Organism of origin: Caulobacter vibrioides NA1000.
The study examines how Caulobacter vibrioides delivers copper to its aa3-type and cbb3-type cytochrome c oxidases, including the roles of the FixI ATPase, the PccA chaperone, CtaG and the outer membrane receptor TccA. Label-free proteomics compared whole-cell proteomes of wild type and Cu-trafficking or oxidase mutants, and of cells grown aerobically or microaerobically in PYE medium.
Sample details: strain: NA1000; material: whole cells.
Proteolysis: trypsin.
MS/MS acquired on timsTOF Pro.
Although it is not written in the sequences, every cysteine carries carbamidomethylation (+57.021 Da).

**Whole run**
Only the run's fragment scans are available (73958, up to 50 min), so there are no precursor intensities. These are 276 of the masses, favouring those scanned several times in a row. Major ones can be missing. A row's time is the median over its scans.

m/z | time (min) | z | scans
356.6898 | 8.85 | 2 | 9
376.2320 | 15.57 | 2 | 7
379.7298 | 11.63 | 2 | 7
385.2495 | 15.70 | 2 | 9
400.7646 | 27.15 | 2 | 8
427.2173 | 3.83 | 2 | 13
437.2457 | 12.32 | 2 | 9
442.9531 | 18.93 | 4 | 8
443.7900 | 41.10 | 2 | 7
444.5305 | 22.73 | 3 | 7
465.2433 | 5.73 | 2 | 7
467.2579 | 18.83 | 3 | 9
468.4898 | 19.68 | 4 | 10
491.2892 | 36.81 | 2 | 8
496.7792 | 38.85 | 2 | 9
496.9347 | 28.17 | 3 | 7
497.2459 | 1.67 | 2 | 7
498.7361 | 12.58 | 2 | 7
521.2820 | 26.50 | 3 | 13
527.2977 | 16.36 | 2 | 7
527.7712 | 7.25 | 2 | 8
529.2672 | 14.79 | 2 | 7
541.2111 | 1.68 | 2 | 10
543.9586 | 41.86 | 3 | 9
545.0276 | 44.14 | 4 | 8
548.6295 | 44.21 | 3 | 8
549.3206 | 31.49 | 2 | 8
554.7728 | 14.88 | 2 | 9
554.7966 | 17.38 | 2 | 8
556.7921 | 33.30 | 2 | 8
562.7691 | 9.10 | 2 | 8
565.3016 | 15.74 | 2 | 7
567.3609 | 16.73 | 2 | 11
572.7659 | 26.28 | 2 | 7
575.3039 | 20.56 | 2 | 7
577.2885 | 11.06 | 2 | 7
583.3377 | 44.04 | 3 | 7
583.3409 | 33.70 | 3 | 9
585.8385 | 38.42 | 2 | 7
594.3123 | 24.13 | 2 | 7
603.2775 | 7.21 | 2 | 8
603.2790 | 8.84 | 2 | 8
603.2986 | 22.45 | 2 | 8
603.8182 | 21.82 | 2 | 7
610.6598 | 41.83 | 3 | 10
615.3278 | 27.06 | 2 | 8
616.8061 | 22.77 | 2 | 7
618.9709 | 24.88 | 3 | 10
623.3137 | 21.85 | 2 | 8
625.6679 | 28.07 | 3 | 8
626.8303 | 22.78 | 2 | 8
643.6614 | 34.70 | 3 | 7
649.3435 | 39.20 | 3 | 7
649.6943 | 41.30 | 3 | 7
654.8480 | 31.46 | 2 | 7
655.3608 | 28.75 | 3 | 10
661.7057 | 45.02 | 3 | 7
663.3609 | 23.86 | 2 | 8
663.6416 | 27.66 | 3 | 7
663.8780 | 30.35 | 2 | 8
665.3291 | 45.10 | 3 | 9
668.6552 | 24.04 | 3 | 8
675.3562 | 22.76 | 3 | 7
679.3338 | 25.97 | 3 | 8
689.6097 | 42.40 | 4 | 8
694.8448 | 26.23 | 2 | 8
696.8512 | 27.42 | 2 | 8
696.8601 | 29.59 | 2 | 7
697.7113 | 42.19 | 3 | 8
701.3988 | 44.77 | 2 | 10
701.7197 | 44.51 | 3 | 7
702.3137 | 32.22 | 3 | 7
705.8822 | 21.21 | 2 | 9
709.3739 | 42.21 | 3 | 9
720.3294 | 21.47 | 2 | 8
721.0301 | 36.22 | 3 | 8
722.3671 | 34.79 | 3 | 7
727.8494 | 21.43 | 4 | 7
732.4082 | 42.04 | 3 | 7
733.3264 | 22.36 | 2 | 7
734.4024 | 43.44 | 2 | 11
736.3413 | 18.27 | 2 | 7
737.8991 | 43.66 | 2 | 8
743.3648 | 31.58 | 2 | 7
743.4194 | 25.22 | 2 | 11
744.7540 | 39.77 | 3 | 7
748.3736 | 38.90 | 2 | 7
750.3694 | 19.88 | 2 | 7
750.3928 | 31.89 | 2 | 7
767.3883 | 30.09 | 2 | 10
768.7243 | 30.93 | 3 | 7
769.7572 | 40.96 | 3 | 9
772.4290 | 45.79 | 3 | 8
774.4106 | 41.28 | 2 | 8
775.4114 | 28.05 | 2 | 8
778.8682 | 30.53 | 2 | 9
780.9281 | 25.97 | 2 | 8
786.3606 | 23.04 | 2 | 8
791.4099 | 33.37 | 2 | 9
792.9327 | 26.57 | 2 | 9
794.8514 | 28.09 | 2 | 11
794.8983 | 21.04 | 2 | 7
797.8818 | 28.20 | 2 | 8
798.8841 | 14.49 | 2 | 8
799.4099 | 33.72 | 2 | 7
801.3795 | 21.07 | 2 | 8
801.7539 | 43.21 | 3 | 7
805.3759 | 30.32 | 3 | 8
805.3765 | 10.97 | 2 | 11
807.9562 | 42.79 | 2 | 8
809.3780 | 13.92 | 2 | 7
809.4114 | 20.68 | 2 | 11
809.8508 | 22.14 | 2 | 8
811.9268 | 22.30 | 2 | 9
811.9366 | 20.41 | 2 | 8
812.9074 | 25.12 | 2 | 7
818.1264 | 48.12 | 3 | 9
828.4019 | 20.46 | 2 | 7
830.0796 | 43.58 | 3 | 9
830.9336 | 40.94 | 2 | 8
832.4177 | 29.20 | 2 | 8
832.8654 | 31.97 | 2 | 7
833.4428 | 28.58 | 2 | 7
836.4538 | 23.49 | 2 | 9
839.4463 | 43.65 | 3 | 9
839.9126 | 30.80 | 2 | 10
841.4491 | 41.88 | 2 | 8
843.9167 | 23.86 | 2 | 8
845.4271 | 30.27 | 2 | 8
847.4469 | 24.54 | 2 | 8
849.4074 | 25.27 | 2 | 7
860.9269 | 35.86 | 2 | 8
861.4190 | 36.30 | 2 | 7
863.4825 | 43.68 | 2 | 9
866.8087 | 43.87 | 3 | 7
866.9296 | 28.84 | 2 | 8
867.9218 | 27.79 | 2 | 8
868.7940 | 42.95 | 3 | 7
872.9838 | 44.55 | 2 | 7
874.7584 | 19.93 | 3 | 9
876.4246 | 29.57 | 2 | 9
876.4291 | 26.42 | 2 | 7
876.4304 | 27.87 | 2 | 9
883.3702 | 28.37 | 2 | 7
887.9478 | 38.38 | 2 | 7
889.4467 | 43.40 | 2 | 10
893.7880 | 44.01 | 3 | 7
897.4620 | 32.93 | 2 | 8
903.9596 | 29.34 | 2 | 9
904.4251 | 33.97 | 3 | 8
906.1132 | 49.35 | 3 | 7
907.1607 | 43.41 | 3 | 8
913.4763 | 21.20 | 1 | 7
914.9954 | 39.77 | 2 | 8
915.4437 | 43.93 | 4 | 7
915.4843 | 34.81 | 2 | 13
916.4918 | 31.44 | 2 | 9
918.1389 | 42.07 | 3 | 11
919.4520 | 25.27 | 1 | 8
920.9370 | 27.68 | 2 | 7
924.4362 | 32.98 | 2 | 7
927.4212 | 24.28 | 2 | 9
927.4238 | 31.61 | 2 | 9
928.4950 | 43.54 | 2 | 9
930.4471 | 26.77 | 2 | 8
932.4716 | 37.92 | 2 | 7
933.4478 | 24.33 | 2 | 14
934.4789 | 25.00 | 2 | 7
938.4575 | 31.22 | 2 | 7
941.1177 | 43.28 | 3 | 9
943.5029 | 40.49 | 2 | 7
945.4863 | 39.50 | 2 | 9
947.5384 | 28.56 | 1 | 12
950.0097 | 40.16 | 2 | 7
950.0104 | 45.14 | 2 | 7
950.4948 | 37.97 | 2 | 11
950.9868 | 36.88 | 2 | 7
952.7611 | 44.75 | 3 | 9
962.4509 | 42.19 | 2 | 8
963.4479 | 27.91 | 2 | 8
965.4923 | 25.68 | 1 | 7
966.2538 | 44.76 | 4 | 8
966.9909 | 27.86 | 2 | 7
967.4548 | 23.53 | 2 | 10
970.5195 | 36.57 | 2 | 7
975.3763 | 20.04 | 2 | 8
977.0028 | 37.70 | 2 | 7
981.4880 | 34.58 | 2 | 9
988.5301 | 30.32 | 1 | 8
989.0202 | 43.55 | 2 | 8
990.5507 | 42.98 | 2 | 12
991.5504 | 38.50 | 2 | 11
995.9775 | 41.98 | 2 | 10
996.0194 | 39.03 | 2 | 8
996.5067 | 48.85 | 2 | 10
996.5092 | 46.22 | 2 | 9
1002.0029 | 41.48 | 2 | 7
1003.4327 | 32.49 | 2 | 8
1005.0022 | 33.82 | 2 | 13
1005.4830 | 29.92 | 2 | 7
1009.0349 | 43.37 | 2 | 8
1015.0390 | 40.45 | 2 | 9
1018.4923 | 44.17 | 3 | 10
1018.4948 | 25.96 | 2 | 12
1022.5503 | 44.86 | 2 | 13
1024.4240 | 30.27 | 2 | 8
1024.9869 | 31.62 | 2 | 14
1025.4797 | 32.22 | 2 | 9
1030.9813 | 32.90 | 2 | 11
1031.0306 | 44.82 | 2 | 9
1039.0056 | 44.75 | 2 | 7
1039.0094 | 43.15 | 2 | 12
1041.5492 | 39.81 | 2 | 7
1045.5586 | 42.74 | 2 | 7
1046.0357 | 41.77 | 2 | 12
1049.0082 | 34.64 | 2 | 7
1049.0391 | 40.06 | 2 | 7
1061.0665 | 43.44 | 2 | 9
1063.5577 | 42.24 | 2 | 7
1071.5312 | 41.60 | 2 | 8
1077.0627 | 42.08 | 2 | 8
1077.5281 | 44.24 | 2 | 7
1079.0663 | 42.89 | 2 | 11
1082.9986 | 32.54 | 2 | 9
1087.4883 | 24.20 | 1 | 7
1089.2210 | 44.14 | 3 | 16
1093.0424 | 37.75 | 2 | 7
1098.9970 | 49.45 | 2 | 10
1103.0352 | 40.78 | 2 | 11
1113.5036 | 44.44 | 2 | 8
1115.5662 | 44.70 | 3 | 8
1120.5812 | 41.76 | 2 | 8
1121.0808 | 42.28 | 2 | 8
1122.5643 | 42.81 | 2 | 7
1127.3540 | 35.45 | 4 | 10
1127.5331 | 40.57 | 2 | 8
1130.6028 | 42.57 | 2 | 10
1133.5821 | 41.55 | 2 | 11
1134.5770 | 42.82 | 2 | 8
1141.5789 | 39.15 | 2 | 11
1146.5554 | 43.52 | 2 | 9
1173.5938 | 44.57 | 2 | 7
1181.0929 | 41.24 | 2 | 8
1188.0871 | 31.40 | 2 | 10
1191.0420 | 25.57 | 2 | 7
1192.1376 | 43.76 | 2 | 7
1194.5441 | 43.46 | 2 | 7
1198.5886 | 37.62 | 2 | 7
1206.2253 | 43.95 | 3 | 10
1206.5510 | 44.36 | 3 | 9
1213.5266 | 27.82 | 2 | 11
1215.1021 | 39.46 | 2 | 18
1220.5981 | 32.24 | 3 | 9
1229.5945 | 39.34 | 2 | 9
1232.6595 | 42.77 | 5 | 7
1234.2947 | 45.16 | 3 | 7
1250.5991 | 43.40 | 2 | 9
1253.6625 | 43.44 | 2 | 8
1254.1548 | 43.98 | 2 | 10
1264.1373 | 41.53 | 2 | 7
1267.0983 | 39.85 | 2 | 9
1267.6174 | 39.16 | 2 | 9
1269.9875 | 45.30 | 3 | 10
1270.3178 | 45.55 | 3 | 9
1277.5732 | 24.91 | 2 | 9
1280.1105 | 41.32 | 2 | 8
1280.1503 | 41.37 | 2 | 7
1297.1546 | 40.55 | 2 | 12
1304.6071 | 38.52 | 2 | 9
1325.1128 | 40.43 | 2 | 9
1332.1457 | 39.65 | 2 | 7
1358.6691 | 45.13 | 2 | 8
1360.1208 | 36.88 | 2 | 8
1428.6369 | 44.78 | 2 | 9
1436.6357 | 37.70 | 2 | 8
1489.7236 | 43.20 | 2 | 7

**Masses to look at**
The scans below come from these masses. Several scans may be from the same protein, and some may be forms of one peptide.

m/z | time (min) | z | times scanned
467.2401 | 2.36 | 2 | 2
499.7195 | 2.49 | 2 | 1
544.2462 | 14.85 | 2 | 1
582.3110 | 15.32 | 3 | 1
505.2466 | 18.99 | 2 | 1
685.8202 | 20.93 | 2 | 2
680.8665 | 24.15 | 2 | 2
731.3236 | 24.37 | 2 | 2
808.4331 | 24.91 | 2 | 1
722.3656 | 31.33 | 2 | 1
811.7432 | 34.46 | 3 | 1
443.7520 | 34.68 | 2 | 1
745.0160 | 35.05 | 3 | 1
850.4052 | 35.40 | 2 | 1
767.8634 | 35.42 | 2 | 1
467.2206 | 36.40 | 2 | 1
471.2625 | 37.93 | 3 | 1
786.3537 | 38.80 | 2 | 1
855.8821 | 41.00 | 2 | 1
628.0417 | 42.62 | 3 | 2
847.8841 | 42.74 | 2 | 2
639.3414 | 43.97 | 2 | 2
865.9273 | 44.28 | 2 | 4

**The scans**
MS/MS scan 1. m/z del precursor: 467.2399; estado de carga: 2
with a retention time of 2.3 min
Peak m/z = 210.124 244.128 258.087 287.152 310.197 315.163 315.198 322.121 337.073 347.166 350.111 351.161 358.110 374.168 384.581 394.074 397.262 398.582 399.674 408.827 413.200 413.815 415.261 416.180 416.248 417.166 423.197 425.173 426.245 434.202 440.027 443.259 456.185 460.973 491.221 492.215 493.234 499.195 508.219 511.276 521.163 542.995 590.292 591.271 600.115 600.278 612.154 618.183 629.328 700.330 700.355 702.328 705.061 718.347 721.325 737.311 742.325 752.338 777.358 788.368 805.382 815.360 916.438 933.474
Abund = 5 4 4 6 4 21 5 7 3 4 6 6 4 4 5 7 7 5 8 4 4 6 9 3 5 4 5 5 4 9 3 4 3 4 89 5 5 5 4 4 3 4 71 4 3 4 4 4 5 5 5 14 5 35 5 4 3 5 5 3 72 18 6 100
Candidate peptides:
* KSQVGSGDR [secure]
Fragment matches: 933.474 = prec; 491.221 = y5; 805.382 = y8; 590.292 = y6; 718.347 = y7; 434.202 = y4; 351.161 = y7-NH3++; 700.330 = y7-H2O; 417.166 = y4-NH3; 244.128 = int VGS; 443.259 = b4; 347.166 = y3; 742.325 = b8-NH3

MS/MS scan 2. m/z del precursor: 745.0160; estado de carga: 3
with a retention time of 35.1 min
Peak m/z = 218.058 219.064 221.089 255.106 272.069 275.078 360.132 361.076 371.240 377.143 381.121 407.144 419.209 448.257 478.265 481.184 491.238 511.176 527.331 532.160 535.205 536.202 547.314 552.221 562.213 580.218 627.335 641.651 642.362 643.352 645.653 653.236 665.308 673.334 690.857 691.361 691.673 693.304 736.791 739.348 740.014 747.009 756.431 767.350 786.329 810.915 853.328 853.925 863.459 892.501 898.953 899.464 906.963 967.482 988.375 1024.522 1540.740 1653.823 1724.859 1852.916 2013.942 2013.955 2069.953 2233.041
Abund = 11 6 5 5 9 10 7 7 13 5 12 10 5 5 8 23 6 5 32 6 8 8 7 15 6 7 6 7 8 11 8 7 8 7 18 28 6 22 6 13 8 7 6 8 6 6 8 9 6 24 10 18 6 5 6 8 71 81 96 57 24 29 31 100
Candidate peptides:
* YGCGAALCGACTVHLDGVPVR [secure]
Fragment matches: 2233.041 = prec; 1724.859 = y16; 1653.823 = y15; 1540.740 = y14; 1852.916 = y18; 527.331 = y5; 2069.953 = y20; 691.361 = y13++ isotope; 892.501 = y8; 693.304 = b7; 690.857 = y13++; 552.221 = a6; 739.348 = prec-NH3+++; 371.240 = y3; 381.121 = b3; 218.058 = int GC; 853.925 = y16-H2O++; 665.308 = a7; 642.362 = y6; 853.328 = b8; 580.218 = b6; 360.132 = int CGAA; 562.213 = b6-H2O; 221.089 = b2

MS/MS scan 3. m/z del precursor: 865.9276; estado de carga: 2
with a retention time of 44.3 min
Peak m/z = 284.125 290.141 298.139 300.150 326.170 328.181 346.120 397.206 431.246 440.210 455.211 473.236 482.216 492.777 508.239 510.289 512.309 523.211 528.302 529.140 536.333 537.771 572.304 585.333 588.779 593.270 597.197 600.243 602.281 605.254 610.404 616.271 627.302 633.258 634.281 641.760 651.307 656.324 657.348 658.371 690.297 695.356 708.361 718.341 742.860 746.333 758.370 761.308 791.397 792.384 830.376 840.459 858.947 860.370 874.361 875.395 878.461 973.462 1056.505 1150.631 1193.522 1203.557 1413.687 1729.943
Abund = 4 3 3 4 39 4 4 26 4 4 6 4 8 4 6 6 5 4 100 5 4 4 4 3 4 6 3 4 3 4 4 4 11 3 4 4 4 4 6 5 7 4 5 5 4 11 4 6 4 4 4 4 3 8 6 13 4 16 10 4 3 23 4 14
Candidate peptides:
* IPEDAGYGAVTEPLDAL [probable]
Fragment matches: 528.302 = y5; 326.170 = int PLD; 397.206 = int PLDA; 1203.557 = b12; 973.462 = b10; 746.333 = b7; 1056.505 = b11-H2O; 657.348 = y6; 455.211 = b4; 508.239 = b5-H2O; 510.289 = y5-H2O; 718.341 = a7; 431.246 = y4; 1413.687 = b14; 300.150 = y3-H2O

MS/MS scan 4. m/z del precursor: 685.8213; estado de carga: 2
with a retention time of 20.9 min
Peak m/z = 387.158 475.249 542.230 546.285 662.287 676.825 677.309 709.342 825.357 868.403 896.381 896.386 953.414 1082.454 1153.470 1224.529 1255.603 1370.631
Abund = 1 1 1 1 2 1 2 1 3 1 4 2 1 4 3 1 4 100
Candidate peptides:
* DRDGAFYAGEAAK [secure]
Fragment matches: 1370.631 = prec; 1255.603 = y12; 1082.454 = b10; 1153.470 = b11; 825.357 = b7; 662.287 = b6; 677.309 = prec-NH3++; 896.386 = b8; 1224.529 = b12; 953.414 = b9; 387.158 = b3; 676.825 = prec-H2O++; 475.249 = y5; 709.342 = y7; 546.285 = y6

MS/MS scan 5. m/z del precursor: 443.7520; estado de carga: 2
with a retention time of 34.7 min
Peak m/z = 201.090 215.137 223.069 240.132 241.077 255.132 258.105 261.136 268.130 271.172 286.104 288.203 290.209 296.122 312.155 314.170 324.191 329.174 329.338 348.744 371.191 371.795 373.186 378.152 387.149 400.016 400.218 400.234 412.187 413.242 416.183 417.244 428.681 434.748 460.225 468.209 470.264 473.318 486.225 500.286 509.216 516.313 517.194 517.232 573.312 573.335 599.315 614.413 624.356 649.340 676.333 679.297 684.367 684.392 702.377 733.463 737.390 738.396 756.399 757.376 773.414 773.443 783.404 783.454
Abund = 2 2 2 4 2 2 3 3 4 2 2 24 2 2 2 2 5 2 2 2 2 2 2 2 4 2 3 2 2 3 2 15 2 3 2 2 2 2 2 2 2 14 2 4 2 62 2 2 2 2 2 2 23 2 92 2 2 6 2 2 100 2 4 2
Candidate peptides:
* IAEGVELR [probable]
* LAEGVELR [outside chance]
Fragment matches (first sequence): 773.414 = y7; 702.377 = y6; 573.335 = y5; 288.203 = y2; 684.367 = y6-H2O; 417.244 = y3; 516.313 = y4; 400.218 = y3-NH3; 434.748 = prec-H2O++; 271.172 = y2-NH3; 314.170 = b3; 470.264 = b5; 371.191 = b4

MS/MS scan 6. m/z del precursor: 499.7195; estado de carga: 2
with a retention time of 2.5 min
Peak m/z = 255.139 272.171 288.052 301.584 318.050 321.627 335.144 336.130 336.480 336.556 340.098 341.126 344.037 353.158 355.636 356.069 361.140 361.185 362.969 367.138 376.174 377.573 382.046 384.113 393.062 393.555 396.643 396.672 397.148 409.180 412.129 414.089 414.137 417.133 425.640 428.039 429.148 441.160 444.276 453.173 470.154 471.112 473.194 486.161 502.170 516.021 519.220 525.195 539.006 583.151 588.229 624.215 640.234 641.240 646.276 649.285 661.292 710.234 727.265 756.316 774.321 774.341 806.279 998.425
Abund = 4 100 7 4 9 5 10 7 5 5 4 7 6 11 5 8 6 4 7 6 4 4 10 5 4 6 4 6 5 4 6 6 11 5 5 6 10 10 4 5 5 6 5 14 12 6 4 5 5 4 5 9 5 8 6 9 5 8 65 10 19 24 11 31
Candidate peptides:
* SHQGDSDPR [secure]
Fragment matches: 272.171 = y2; 727.265 = b7; 998.425 = prec; 774.341 = y7; 353.158 = b3; 335.144 = b3-H2O; 756.316 = y7-H2O; 710.234 = b7-NH3; 336.130 = b3-NH3; 646.276 = y6; 525.195 = b5

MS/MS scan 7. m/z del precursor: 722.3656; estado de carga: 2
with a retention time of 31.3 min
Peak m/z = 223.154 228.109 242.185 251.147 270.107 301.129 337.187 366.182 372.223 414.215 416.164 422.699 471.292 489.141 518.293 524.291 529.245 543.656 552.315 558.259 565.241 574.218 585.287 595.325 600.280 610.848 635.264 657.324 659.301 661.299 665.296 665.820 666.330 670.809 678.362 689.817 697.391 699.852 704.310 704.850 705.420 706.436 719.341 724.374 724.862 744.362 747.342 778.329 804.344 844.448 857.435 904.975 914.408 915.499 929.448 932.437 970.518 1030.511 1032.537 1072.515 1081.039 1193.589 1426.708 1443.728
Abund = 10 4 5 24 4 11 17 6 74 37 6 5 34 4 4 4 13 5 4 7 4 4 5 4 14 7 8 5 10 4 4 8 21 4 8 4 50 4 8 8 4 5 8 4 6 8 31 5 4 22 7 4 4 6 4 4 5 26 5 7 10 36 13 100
Candidate peptides:
* LHYDAFPEVPQK [secure]
Fragment matches: 1443.728 = prec; 372.223 = y3; 697.391 = y6; 414.215 = b3; 1193.589 = y10; 471.292 = y4; 747.342 = b6; 1030.511 = y9; 251.147 = b2; 844.448 = y7; 600.280 = b5; 529.245 = b4; 301.129 = int HY; 223.154 = a2; 665.820 = y11++; 1072.515 = b9; 915.499 = y8; 657.324 = y11-NH3++; 422.699 = b7++; 585.287 = b10++

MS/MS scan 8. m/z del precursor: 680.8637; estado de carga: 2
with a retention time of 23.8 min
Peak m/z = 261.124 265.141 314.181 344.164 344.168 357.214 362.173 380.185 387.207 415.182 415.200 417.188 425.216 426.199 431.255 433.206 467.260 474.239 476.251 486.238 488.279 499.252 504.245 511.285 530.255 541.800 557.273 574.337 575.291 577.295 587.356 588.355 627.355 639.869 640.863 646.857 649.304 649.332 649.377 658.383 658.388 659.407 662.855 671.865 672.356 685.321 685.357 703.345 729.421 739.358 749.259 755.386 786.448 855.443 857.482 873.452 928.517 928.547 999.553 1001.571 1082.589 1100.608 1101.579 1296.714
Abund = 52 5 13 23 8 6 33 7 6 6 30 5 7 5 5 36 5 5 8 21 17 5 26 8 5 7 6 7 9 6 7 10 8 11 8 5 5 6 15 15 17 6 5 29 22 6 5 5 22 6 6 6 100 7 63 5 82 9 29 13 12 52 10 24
Candidate peptides:
* LM(+15.99)TAAAGAAVGGAGVK [secure]
Fragment matches: 786.448 = y10; 928.517 = y12; 857.482 = y11; 261.124 = b2; 1100.608 = y14; 433.206 = b4; 362.173 = b3; 415.200 = b4-H2O; 671.865 = prec-H2O++; 999.553 = y13; 504.245 = b5; 344.164 = b3-H2O; 729.421 = y9; 672.356 = prec-NH3++; 486.238 = b5-H2O; 488.279 = y6; 658.388 = y8; 1082.589 = y14-H2O; 575.291 = b6; 511.285 = b6-CH4SO; 476.251 = a5; 855.443 = b10-H2O; 587.356 = y7; 541.800 = y14-H2O++; 357.214 = y4-NH3; 685.321 = b8-H2O; 557.273 = b6-H2O; 431.255 = y5; 703.345 = b8; 873.452 = b10

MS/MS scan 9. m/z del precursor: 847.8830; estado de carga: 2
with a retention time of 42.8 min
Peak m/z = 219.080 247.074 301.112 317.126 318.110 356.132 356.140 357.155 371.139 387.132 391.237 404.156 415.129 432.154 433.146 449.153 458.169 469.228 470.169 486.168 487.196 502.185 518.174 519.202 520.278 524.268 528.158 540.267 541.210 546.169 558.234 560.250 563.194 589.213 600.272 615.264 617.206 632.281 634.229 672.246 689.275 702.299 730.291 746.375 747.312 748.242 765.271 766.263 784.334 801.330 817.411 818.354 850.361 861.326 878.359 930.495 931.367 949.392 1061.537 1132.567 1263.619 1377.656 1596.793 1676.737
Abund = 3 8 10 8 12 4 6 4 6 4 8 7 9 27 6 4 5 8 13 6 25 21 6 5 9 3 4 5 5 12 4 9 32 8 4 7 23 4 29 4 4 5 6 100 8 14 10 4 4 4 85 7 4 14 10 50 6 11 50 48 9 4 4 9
Candidate peptides:
* MDANMAMLAPEELMK [secure]
Fragment matches: 746.375 = y6; 817.411 = y7; 930.495 = y8; 1061.537 = y9; 1132.567 = y10; 563.194 = b5; 634.229 = b6; 432.154 = b4; 617.206 = b6-NH3; 861.326 = b8-NH3; 748.242 = b7-NH3; 318.110 = b3; 546.169 = b5-NH3; 949.392 = b9; 765.271 = b7; 878.359 = b8; 301.112 = int DAN; 1263.619 = y11; 520.278 = y4; 415.129 = b4-NH3; 317.126 = int ANM; 469.228 = int PEEL; 391.237 = y3; 247.074 = b2; 404.156 = a4; 850.361 = a8; 1377.656 = y12; 600.272 = int PEELM; 219.080 = a2

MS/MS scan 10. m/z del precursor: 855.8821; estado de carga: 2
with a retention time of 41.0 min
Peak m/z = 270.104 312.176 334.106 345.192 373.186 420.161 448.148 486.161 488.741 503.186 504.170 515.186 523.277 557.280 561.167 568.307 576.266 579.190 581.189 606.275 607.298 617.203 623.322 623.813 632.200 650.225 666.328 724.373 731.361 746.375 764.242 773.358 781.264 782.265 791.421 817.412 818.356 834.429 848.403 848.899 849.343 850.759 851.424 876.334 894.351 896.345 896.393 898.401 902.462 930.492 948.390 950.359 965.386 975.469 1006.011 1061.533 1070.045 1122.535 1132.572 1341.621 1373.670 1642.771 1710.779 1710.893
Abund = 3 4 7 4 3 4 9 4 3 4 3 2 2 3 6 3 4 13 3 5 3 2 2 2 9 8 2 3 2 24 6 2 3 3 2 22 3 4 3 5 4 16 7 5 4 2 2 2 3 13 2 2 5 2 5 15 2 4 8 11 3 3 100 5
Against scan 9, the neutral mass is about 16.00 Da heavier. Recurring here: scan 9's y6, y7, y8, y9 and y10. Shifted by that mass: that scan's b3 to 334.106, b4 to 448.148, b5 to 579.190, b6 to 650.225, b7 to 781.264.
Candidate peptides:
* M(+15.99)DANMAMLAPEELMK [secure]
Fragment matches: 746.375 = y6; 817.412 = y7; 1061.533 = y9; 579.190 = b5; 930.492 = y8; 448.148 = b4; 1132.572 = y10; 650.225 = b6; 334.106 = b3; 764.242 = b7-NH3; 876.334 = b8-H2O; 965.386 = b9; 894.351 = b8; 781.264 = b7; 773.358 = y14-H2O++

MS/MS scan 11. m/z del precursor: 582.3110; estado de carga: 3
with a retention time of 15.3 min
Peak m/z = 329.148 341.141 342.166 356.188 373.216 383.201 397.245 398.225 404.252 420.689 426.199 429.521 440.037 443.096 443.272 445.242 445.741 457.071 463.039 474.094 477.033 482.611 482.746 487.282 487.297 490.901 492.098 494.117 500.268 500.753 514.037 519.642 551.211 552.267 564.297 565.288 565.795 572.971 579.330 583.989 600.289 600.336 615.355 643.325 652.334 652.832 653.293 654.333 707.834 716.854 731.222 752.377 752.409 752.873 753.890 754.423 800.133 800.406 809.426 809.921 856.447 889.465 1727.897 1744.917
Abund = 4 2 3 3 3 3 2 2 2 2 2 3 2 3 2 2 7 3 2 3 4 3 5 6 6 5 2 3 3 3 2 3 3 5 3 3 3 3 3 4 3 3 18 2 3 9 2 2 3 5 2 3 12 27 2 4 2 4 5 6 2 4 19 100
Candidate peptides:
* KLAESAQQHHQAQLR [secure]
Fragment matches: 1744.917 = prec; 615.355 = y5; 752.409 = y6; 487.297 = y4; 716.854 = y12++; 889.465 = y7; 800.406 = y14-NH3++; 500.753 = y8-NH3++; 752.377 = y13++; 652.334 = y11++; 565.795 = b10++; 600.336 = b6; 356.188 = b7-NH3++; 643.325 = y11-H2O++; 445.242 = y7++; 856.447 = b8

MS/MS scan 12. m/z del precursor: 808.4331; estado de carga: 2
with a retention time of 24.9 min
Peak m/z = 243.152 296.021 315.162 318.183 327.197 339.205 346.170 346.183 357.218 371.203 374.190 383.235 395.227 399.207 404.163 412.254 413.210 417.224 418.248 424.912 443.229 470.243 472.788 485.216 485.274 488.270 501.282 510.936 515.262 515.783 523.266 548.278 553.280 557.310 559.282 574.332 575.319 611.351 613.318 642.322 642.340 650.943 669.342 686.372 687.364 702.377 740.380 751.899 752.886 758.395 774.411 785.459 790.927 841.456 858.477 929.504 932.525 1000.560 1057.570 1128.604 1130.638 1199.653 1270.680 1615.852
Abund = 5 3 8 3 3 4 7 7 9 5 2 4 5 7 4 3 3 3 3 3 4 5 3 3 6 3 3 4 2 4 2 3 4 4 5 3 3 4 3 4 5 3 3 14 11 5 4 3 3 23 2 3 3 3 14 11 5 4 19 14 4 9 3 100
Candidate peptides:
* LMTAAAGAAVGGAGVKRD [secure]
Fragment matches: 758.395 = b9; 1057.570 = y12; 686.372 = y16++; 1128.604 = y13; 858.477 = y9; 929.504 = y10; 1199.653 = y14; 399.207 = b4-H2O; 346.183 = b3; 702.377 = y7; 470.243 = b5-H2O; 559.282 = b6; 557.310 = y5-NH3; 1000.560 = y11; 740.380 = b9-H2O; 1270.680 = y15; 418.248 = y3; 669.342 = b8-H2O; 841.456 = y9-NH3; 574.332 = y5; 318.183 = a3; 417.224 = b4; 751.899 = y17++

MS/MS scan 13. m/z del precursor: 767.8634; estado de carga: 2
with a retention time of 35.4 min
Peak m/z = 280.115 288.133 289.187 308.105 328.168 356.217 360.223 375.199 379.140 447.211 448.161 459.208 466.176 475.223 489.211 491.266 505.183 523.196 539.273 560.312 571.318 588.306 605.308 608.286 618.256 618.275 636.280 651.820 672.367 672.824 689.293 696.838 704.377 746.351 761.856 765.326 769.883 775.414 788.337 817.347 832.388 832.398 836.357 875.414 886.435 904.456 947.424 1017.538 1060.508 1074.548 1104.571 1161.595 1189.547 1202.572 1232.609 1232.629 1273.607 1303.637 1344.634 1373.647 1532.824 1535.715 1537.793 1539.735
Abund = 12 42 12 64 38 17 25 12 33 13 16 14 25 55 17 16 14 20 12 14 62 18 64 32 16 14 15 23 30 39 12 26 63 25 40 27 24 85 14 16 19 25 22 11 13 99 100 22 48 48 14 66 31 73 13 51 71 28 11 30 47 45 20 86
Candidate peptides:
* MTIEIDCTPVEAR [secure]
Fragment matches: 947.424 = y8; 571.318 = y5; 475.223 = b4; 1060.508 = y9; 328.168 = b3-H2O; 1189.547 = y10; 672.367 = y6; 832.398 = y7; 651.820 = y11++; 588.306 = b5; 356.217 = int IEI; 560.312 = a5; 375.199 = y3

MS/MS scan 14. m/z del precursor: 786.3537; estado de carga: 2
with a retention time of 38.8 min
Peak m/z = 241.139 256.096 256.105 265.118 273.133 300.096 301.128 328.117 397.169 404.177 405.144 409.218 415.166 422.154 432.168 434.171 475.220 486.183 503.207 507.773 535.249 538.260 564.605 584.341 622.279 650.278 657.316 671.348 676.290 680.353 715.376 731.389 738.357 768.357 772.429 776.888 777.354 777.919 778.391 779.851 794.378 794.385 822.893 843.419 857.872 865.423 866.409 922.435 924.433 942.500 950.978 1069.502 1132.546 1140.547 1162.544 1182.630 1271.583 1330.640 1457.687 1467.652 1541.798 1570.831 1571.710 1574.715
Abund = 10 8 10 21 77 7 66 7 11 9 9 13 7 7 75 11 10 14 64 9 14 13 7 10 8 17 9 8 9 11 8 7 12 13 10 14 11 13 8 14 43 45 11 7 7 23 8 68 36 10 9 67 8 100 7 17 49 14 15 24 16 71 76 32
Candidate peptides:
* NWMAFGAGAQESFR [secure]
Fragment matches: 1140.547 = y11; 273.133 = a2; 1571.710 = prec; 432.168 = b3; 922.435 = y9; 1069.502 = y10; 301.128 = b2; 503.207 = b4; 1271.583 = y12; 794.378 = y7; 865.423 = y8; 650.278 = b5; 486.183 = b4-NH3; 535.249 = y10++; 538.260 = y4; 409.218 = y3; 777.354 = prec-H2O++; 404.177 = a3; 622.279 = a5

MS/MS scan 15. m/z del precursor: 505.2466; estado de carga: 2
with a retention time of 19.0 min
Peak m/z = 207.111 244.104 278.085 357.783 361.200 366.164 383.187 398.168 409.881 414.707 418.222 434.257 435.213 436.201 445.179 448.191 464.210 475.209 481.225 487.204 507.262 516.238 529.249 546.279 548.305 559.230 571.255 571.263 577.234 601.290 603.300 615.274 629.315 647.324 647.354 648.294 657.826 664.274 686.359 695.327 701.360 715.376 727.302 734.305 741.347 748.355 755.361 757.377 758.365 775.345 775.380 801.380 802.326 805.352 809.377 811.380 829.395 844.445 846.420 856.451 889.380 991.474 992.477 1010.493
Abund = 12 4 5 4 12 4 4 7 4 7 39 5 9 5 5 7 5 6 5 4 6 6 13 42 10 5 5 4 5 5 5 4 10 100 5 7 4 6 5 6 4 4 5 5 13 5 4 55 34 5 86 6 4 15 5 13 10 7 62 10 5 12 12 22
Candidate peptides:
* YAQTQGWR [secure]
Fragment matches: 647.324 = y5; 775.380 = y6; 846.420 = y7; 757.377 = y6-H2O; 546.279 = y4; 418.222 = y3; 758.365 = y6-NH3; 529.249 = y4-NH3; 207.111 = a2; 361.200 = y2; 829.395 = y7-NH3; 629.315 = y5-H2O; 414.707 = y7-H2O++; 464.210 = b4

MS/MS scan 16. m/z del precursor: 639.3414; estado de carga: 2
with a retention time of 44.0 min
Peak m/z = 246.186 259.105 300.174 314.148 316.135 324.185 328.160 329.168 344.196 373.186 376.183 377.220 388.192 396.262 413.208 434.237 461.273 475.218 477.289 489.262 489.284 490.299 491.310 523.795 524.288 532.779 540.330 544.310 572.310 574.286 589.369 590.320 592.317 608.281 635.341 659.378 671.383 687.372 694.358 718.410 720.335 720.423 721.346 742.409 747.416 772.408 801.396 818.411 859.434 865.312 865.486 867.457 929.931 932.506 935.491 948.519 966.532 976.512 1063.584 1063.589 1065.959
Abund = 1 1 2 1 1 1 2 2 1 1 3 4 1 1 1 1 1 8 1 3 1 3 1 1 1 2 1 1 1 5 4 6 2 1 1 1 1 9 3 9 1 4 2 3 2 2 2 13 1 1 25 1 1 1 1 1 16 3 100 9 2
Candidate peptides:
* DVPTFEVLMVK [secure]
Fragment matches: 1063.584 = y9; 865.486 = y7; 966.532 = y8; 687.372 = int PTFEVL; 718.410 = y6; 475.218 = int PTFE; 574.286 = int PTFEV; 377.220 = y3; 589.369 = y5; 490.299 = y4; 376.183 = int FEV; 413.208 = b4; 948.519 = y8-H2O

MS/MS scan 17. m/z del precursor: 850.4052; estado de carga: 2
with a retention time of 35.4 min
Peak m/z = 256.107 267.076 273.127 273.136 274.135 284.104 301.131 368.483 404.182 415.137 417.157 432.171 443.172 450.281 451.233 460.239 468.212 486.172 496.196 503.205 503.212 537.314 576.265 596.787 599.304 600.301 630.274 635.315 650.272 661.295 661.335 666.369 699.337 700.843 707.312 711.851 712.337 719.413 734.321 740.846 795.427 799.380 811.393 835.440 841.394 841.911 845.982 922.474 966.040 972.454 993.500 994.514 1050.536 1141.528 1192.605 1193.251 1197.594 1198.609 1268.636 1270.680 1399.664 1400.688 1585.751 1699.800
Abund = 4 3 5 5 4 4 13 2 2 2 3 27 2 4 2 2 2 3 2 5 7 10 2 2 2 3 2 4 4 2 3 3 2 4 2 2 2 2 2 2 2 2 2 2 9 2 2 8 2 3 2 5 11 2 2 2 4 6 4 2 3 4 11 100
Against scan 14, the neutral mass is about 128.10 Da heavier. Recurring here: that scan's b2, b3, b4 and b5. Moved by the same mass: scan 14's y3 to 537.314 (y4 here), y4 to 666.369 (y5 here), y7 to 922.474 (y8 here), y9 to 1050.536 (y10 here), y10 to 1197.594 (y11 here).
Candidate peptides:
* NWMAFGAGAQESFRK [secure]
Fragment matches: 1699.800 = prec; 432.171 = b3; 301.131 = b2; 1050.536 = y10; 1585.751 = y14; 537.314 = y4; 841.394 = prec-H2O++; 922.474 = y8; 503.205 = b4; 273.136 = a2; 450.281 = y3; 1197.594 = y11; 284.104 = b2-NH3; 650.272 = b5; 1268.636 = y12; 666.369 = y5; 486.172 = b4-NH3; 1399.664 = y13; 993.500 = y9; 599.304 = y11++; 404.182 = a3; 415.137 = b3-NH3

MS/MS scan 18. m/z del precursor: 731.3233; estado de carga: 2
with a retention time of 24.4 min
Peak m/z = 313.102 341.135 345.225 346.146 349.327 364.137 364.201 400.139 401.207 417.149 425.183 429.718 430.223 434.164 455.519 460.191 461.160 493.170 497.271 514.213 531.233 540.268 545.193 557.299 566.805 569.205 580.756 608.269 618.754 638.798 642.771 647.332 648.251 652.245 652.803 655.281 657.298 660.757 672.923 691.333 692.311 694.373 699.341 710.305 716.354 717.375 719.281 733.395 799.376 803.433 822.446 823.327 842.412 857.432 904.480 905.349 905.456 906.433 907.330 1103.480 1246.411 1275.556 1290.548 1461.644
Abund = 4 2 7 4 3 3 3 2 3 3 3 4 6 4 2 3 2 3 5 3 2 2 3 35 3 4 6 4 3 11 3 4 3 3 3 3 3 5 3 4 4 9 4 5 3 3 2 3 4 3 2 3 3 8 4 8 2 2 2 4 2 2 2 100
Candidate peptides:
* GEATMDYHPDGLR [secure]
Fragment matches: 1461.644 = prec; 557.299 = y5; 694.373 = y6; 857.432 = y7; 905.349 = b8; 345.225 = y3; 1103.480 = y9; 1275.556 = y11; 540.268 = y5-NH3

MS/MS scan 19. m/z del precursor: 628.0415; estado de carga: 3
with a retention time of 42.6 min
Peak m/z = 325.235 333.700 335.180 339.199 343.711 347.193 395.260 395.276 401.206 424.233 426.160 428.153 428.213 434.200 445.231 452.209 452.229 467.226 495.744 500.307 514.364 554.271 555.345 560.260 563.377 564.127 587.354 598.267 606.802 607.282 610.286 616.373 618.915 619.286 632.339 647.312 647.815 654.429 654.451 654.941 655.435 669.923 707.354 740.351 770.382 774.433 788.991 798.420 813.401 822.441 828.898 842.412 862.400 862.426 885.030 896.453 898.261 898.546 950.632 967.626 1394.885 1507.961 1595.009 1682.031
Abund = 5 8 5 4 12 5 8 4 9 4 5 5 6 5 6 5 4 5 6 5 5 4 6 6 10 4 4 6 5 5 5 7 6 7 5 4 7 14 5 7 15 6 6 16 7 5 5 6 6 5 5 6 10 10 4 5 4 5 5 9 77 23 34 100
Candidate peptides:
* AESSLSAIRPAATILLLR [probable]
Fragment matches: 1682.031 = y16; 1394.885 = y13; 1595.009 = y15; 1507.961 = y14; 654.429 = y12++; 967.626 = y9; 618.915 = y11++; 514.364 = y4; 788.991 = y15-H2O++

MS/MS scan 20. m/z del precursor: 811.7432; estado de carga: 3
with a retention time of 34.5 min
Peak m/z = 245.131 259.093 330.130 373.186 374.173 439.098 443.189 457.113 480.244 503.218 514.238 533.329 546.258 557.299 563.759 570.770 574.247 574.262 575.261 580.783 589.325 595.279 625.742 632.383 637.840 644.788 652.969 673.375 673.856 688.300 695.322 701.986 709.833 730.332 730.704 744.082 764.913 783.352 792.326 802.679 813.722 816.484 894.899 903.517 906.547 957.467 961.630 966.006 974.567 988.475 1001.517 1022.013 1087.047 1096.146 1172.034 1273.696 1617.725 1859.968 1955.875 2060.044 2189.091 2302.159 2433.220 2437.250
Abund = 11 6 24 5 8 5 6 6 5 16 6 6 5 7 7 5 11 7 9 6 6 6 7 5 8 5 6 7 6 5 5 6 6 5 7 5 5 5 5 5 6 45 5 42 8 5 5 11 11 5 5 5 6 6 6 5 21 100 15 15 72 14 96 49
Candidate peptides:
* MIEEAPPHPSAPMAASPSVTTALK [probable]
Fragment matches: 1859.968 = y19; 2433.220 = prec; 2189.091 = y22; 816.484 = y8; 903.517 = y9; 330.130 = int EEA; 1617.725 = b16; 503.218 = b4; 2060.044 = y21; 2302.159 = y23; 966.006 = y20++; 574.247 = b5; 974.567 = y10; 245.131 = b2; 374.173 = b3; 533.329 = y5; 580.783 = b11++; 259.093 = int EE; 730.332 = b14++; 1273.696 = y13; 546.258 = a5; 1022.013 = y21-NH3++; 764.913 = y16++

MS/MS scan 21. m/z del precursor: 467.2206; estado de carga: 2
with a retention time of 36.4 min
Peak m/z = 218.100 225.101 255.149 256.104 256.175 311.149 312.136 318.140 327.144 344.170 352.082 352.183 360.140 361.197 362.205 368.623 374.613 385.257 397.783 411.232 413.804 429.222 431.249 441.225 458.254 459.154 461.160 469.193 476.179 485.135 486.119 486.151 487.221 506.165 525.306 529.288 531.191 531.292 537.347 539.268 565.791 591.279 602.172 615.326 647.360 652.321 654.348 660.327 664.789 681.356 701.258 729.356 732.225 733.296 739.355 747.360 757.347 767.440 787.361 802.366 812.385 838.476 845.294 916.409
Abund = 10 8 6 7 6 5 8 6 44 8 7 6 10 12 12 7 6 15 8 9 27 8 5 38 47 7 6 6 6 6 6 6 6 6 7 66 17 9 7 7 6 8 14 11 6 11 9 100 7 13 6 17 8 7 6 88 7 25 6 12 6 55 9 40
Candidate peptides:
* WSMAPWR [secure]
Fragment matches: 660.327 = y5; 747.360 = y6; 529.288 = y4; 458.254 = y3; 441.225 = y3-NH3; 729.356 = y6-H2O; 361.197 = y2; 344.170 = y2-NH3

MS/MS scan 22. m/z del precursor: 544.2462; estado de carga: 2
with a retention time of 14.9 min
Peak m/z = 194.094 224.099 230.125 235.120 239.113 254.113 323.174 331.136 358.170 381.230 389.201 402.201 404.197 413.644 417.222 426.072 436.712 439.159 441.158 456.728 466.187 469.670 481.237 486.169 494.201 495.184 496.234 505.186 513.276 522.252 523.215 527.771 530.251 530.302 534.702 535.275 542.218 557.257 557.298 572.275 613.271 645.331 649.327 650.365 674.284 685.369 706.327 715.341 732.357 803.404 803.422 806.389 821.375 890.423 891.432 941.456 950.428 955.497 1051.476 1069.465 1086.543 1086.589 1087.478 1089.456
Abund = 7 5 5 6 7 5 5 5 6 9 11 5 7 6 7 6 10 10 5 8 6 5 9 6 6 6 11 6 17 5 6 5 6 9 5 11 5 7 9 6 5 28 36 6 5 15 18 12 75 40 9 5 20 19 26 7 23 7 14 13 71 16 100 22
Candidate peptides:
* HEGDPYVDR [probable]
Fragment matches: 1087.478 = prec; 649.327 = y5; 950.428 = y8; 821.375 = y7; 439.159 = b4; 239.113 = a2

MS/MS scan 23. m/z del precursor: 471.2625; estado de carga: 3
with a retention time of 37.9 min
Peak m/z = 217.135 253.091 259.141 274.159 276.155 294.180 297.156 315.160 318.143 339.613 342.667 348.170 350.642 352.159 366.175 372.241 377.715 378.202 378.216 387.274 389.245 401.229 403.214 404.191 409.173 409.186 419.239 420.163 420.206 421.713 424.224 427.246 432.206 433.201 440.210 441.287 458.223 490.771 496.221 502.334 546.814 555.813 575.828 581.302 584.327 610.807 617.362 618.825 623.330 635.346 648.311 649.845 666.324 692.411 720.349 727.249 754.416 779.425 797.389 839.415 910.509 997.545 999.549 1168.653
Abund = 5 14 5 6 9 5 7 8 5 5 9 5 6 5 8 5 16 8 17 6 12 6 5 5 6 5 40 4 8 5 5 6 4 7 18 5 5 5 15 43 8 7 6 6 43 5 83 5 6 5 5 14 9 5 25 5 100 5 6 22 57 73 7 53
Candidate peptides:
* LMGLSGVHDILTR [secure]
Fragment matches: 754.416 = y6; 617.362 = y5; 997.545 = y9; 910.509 = y8; 502.334 = y4; 584.327 = y11++; 377.715 = y6++; 649.845 = y12++; 253.091 = int HD; 389.245 = y3; 366.175 = int HDI; 546.814 = y10-H2O++; 555.813 = y10++; 274.159 = a3; 427.246 = y7++; 217.135 = a2; 259.141 = y2-NH3; 352.159 = int VHD

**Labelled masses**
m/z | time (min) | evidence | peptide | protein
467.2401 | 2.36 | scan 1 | KSQVGSGDR | prfA
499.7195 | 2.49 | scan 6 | SHQGDSDPR | Hydrolase, nudix family (A0A0H3CAK3)
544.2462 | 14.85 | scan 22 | HEGDPYVDR | histidine kinase (A0A0H3CB79)
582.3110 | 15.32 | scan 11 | KLAESAQQHHQAQLR | histidine kinase (A0A0H3CB79)
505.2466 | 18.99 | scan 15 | YAQTQGWR | prfA
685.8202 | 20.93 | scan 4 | DRDGAFYAGEAAK | Hydrolase, nudix family (A0A0H3CAK3)
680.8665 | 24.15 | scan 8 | LM(+15.99)TAAAGAAVGGAGVK | Uncharacterized protein (A0A0H3CDE0)
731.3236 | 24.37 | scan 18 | GEATMDYHPDGLR | histidine kinase (A0A0H3CB79)
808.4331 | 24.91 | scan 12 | LMTAAAGAAVGGAGVKRD | Uncharacterized protein (A0A0H3CDE0)
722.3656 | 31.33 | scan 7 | LHYDAFPEVPQK | histidine kinase (A0A0H3CB79)
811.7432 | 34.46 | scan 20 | MIEEAPPHPSAPMAASPSVTTALK | histidine kinase (A0A0H3CB79)
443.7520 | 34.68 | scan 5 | IAEGVELR | histidine kinase (A0A0H3CB79)
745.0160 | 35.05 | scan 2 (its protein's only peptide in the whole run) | YGCGAALCGACTVHLDGVPVR | Membrane-bound aldehyde dehydrogenase iron-sulfur protein (A0A0H3CAF9) (rests on one peptide)
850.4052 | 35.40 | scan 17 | NWMAFGAGAQESFRK | Uncharacterized protein (A0A0H3CDE0)
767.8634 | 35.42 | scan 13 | MTIEIDCTPVEAR | Uncharacterized protein (A0A0H3CDE0)
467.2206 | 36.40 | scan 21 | WSMAPWR | histidine kinase (A0A0H3CB79)
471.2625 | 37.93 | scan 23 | LMGLSGVHDILTR | histidine kinase (A0A0H3CB79)
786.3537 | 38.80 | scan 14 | NWMAFGAGAQESFR | Uncharacterized protein (A0A0H3CDE0)
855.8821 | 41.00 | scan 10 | M(+15.99)DANMAMLAPEELMK | Uncharacterized protein (A0A0H3CDE0)
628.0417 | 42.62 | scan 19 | AESSLSAIRPAATILLLR | Hydrolase, nudix family (A0A0H3CAK3)
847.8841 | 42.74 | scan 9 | MDANMAMLAPEELMK | Uncharacterized protein (A0A0H3CDE0)
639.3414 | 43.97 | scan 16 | DVPTFEVLMVK | Hydrolase, nudix family (A0A0H3CAK3)
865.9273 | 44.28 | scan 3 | IPEDAGYGAVTEPLDAL | Hydrolase, nudix family (A0A0H3CAK3)

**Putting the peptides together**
- Scans 1 and 15: 2 peptides of Peptide chain release factor 1 (prfA, Q9A9V5). These scans cover residues 134-141 and 289-297 of its 356 residues.
- Scans 3, 4, 6, 16 and 19: 5 peptides of Hydrolase, nudix family (CCNA_02407, A0A0H3CAK3). These scans cover residues 2-30, 49-57, 94-106 and 238-254 of its 254 residues.
- Scans 5, 7, 11, 18, 20, 21, 22 and 23: 8 peptides of histidine kinase (CCNA_03272, A0A0H3CB79). These scans cover residues 1-24, 62-73, 82-98, 107-113, 260-274, 316-328 and 443-455 of its 473 residues.
- Scans 8, 9, 10, 12, 13, 14 and 17: 6 peptides of Uncharacterized protein (CCNA_03873, A0A0H3CDE0). These scans cover residues 3-15 and 38-85 of its 85 residues.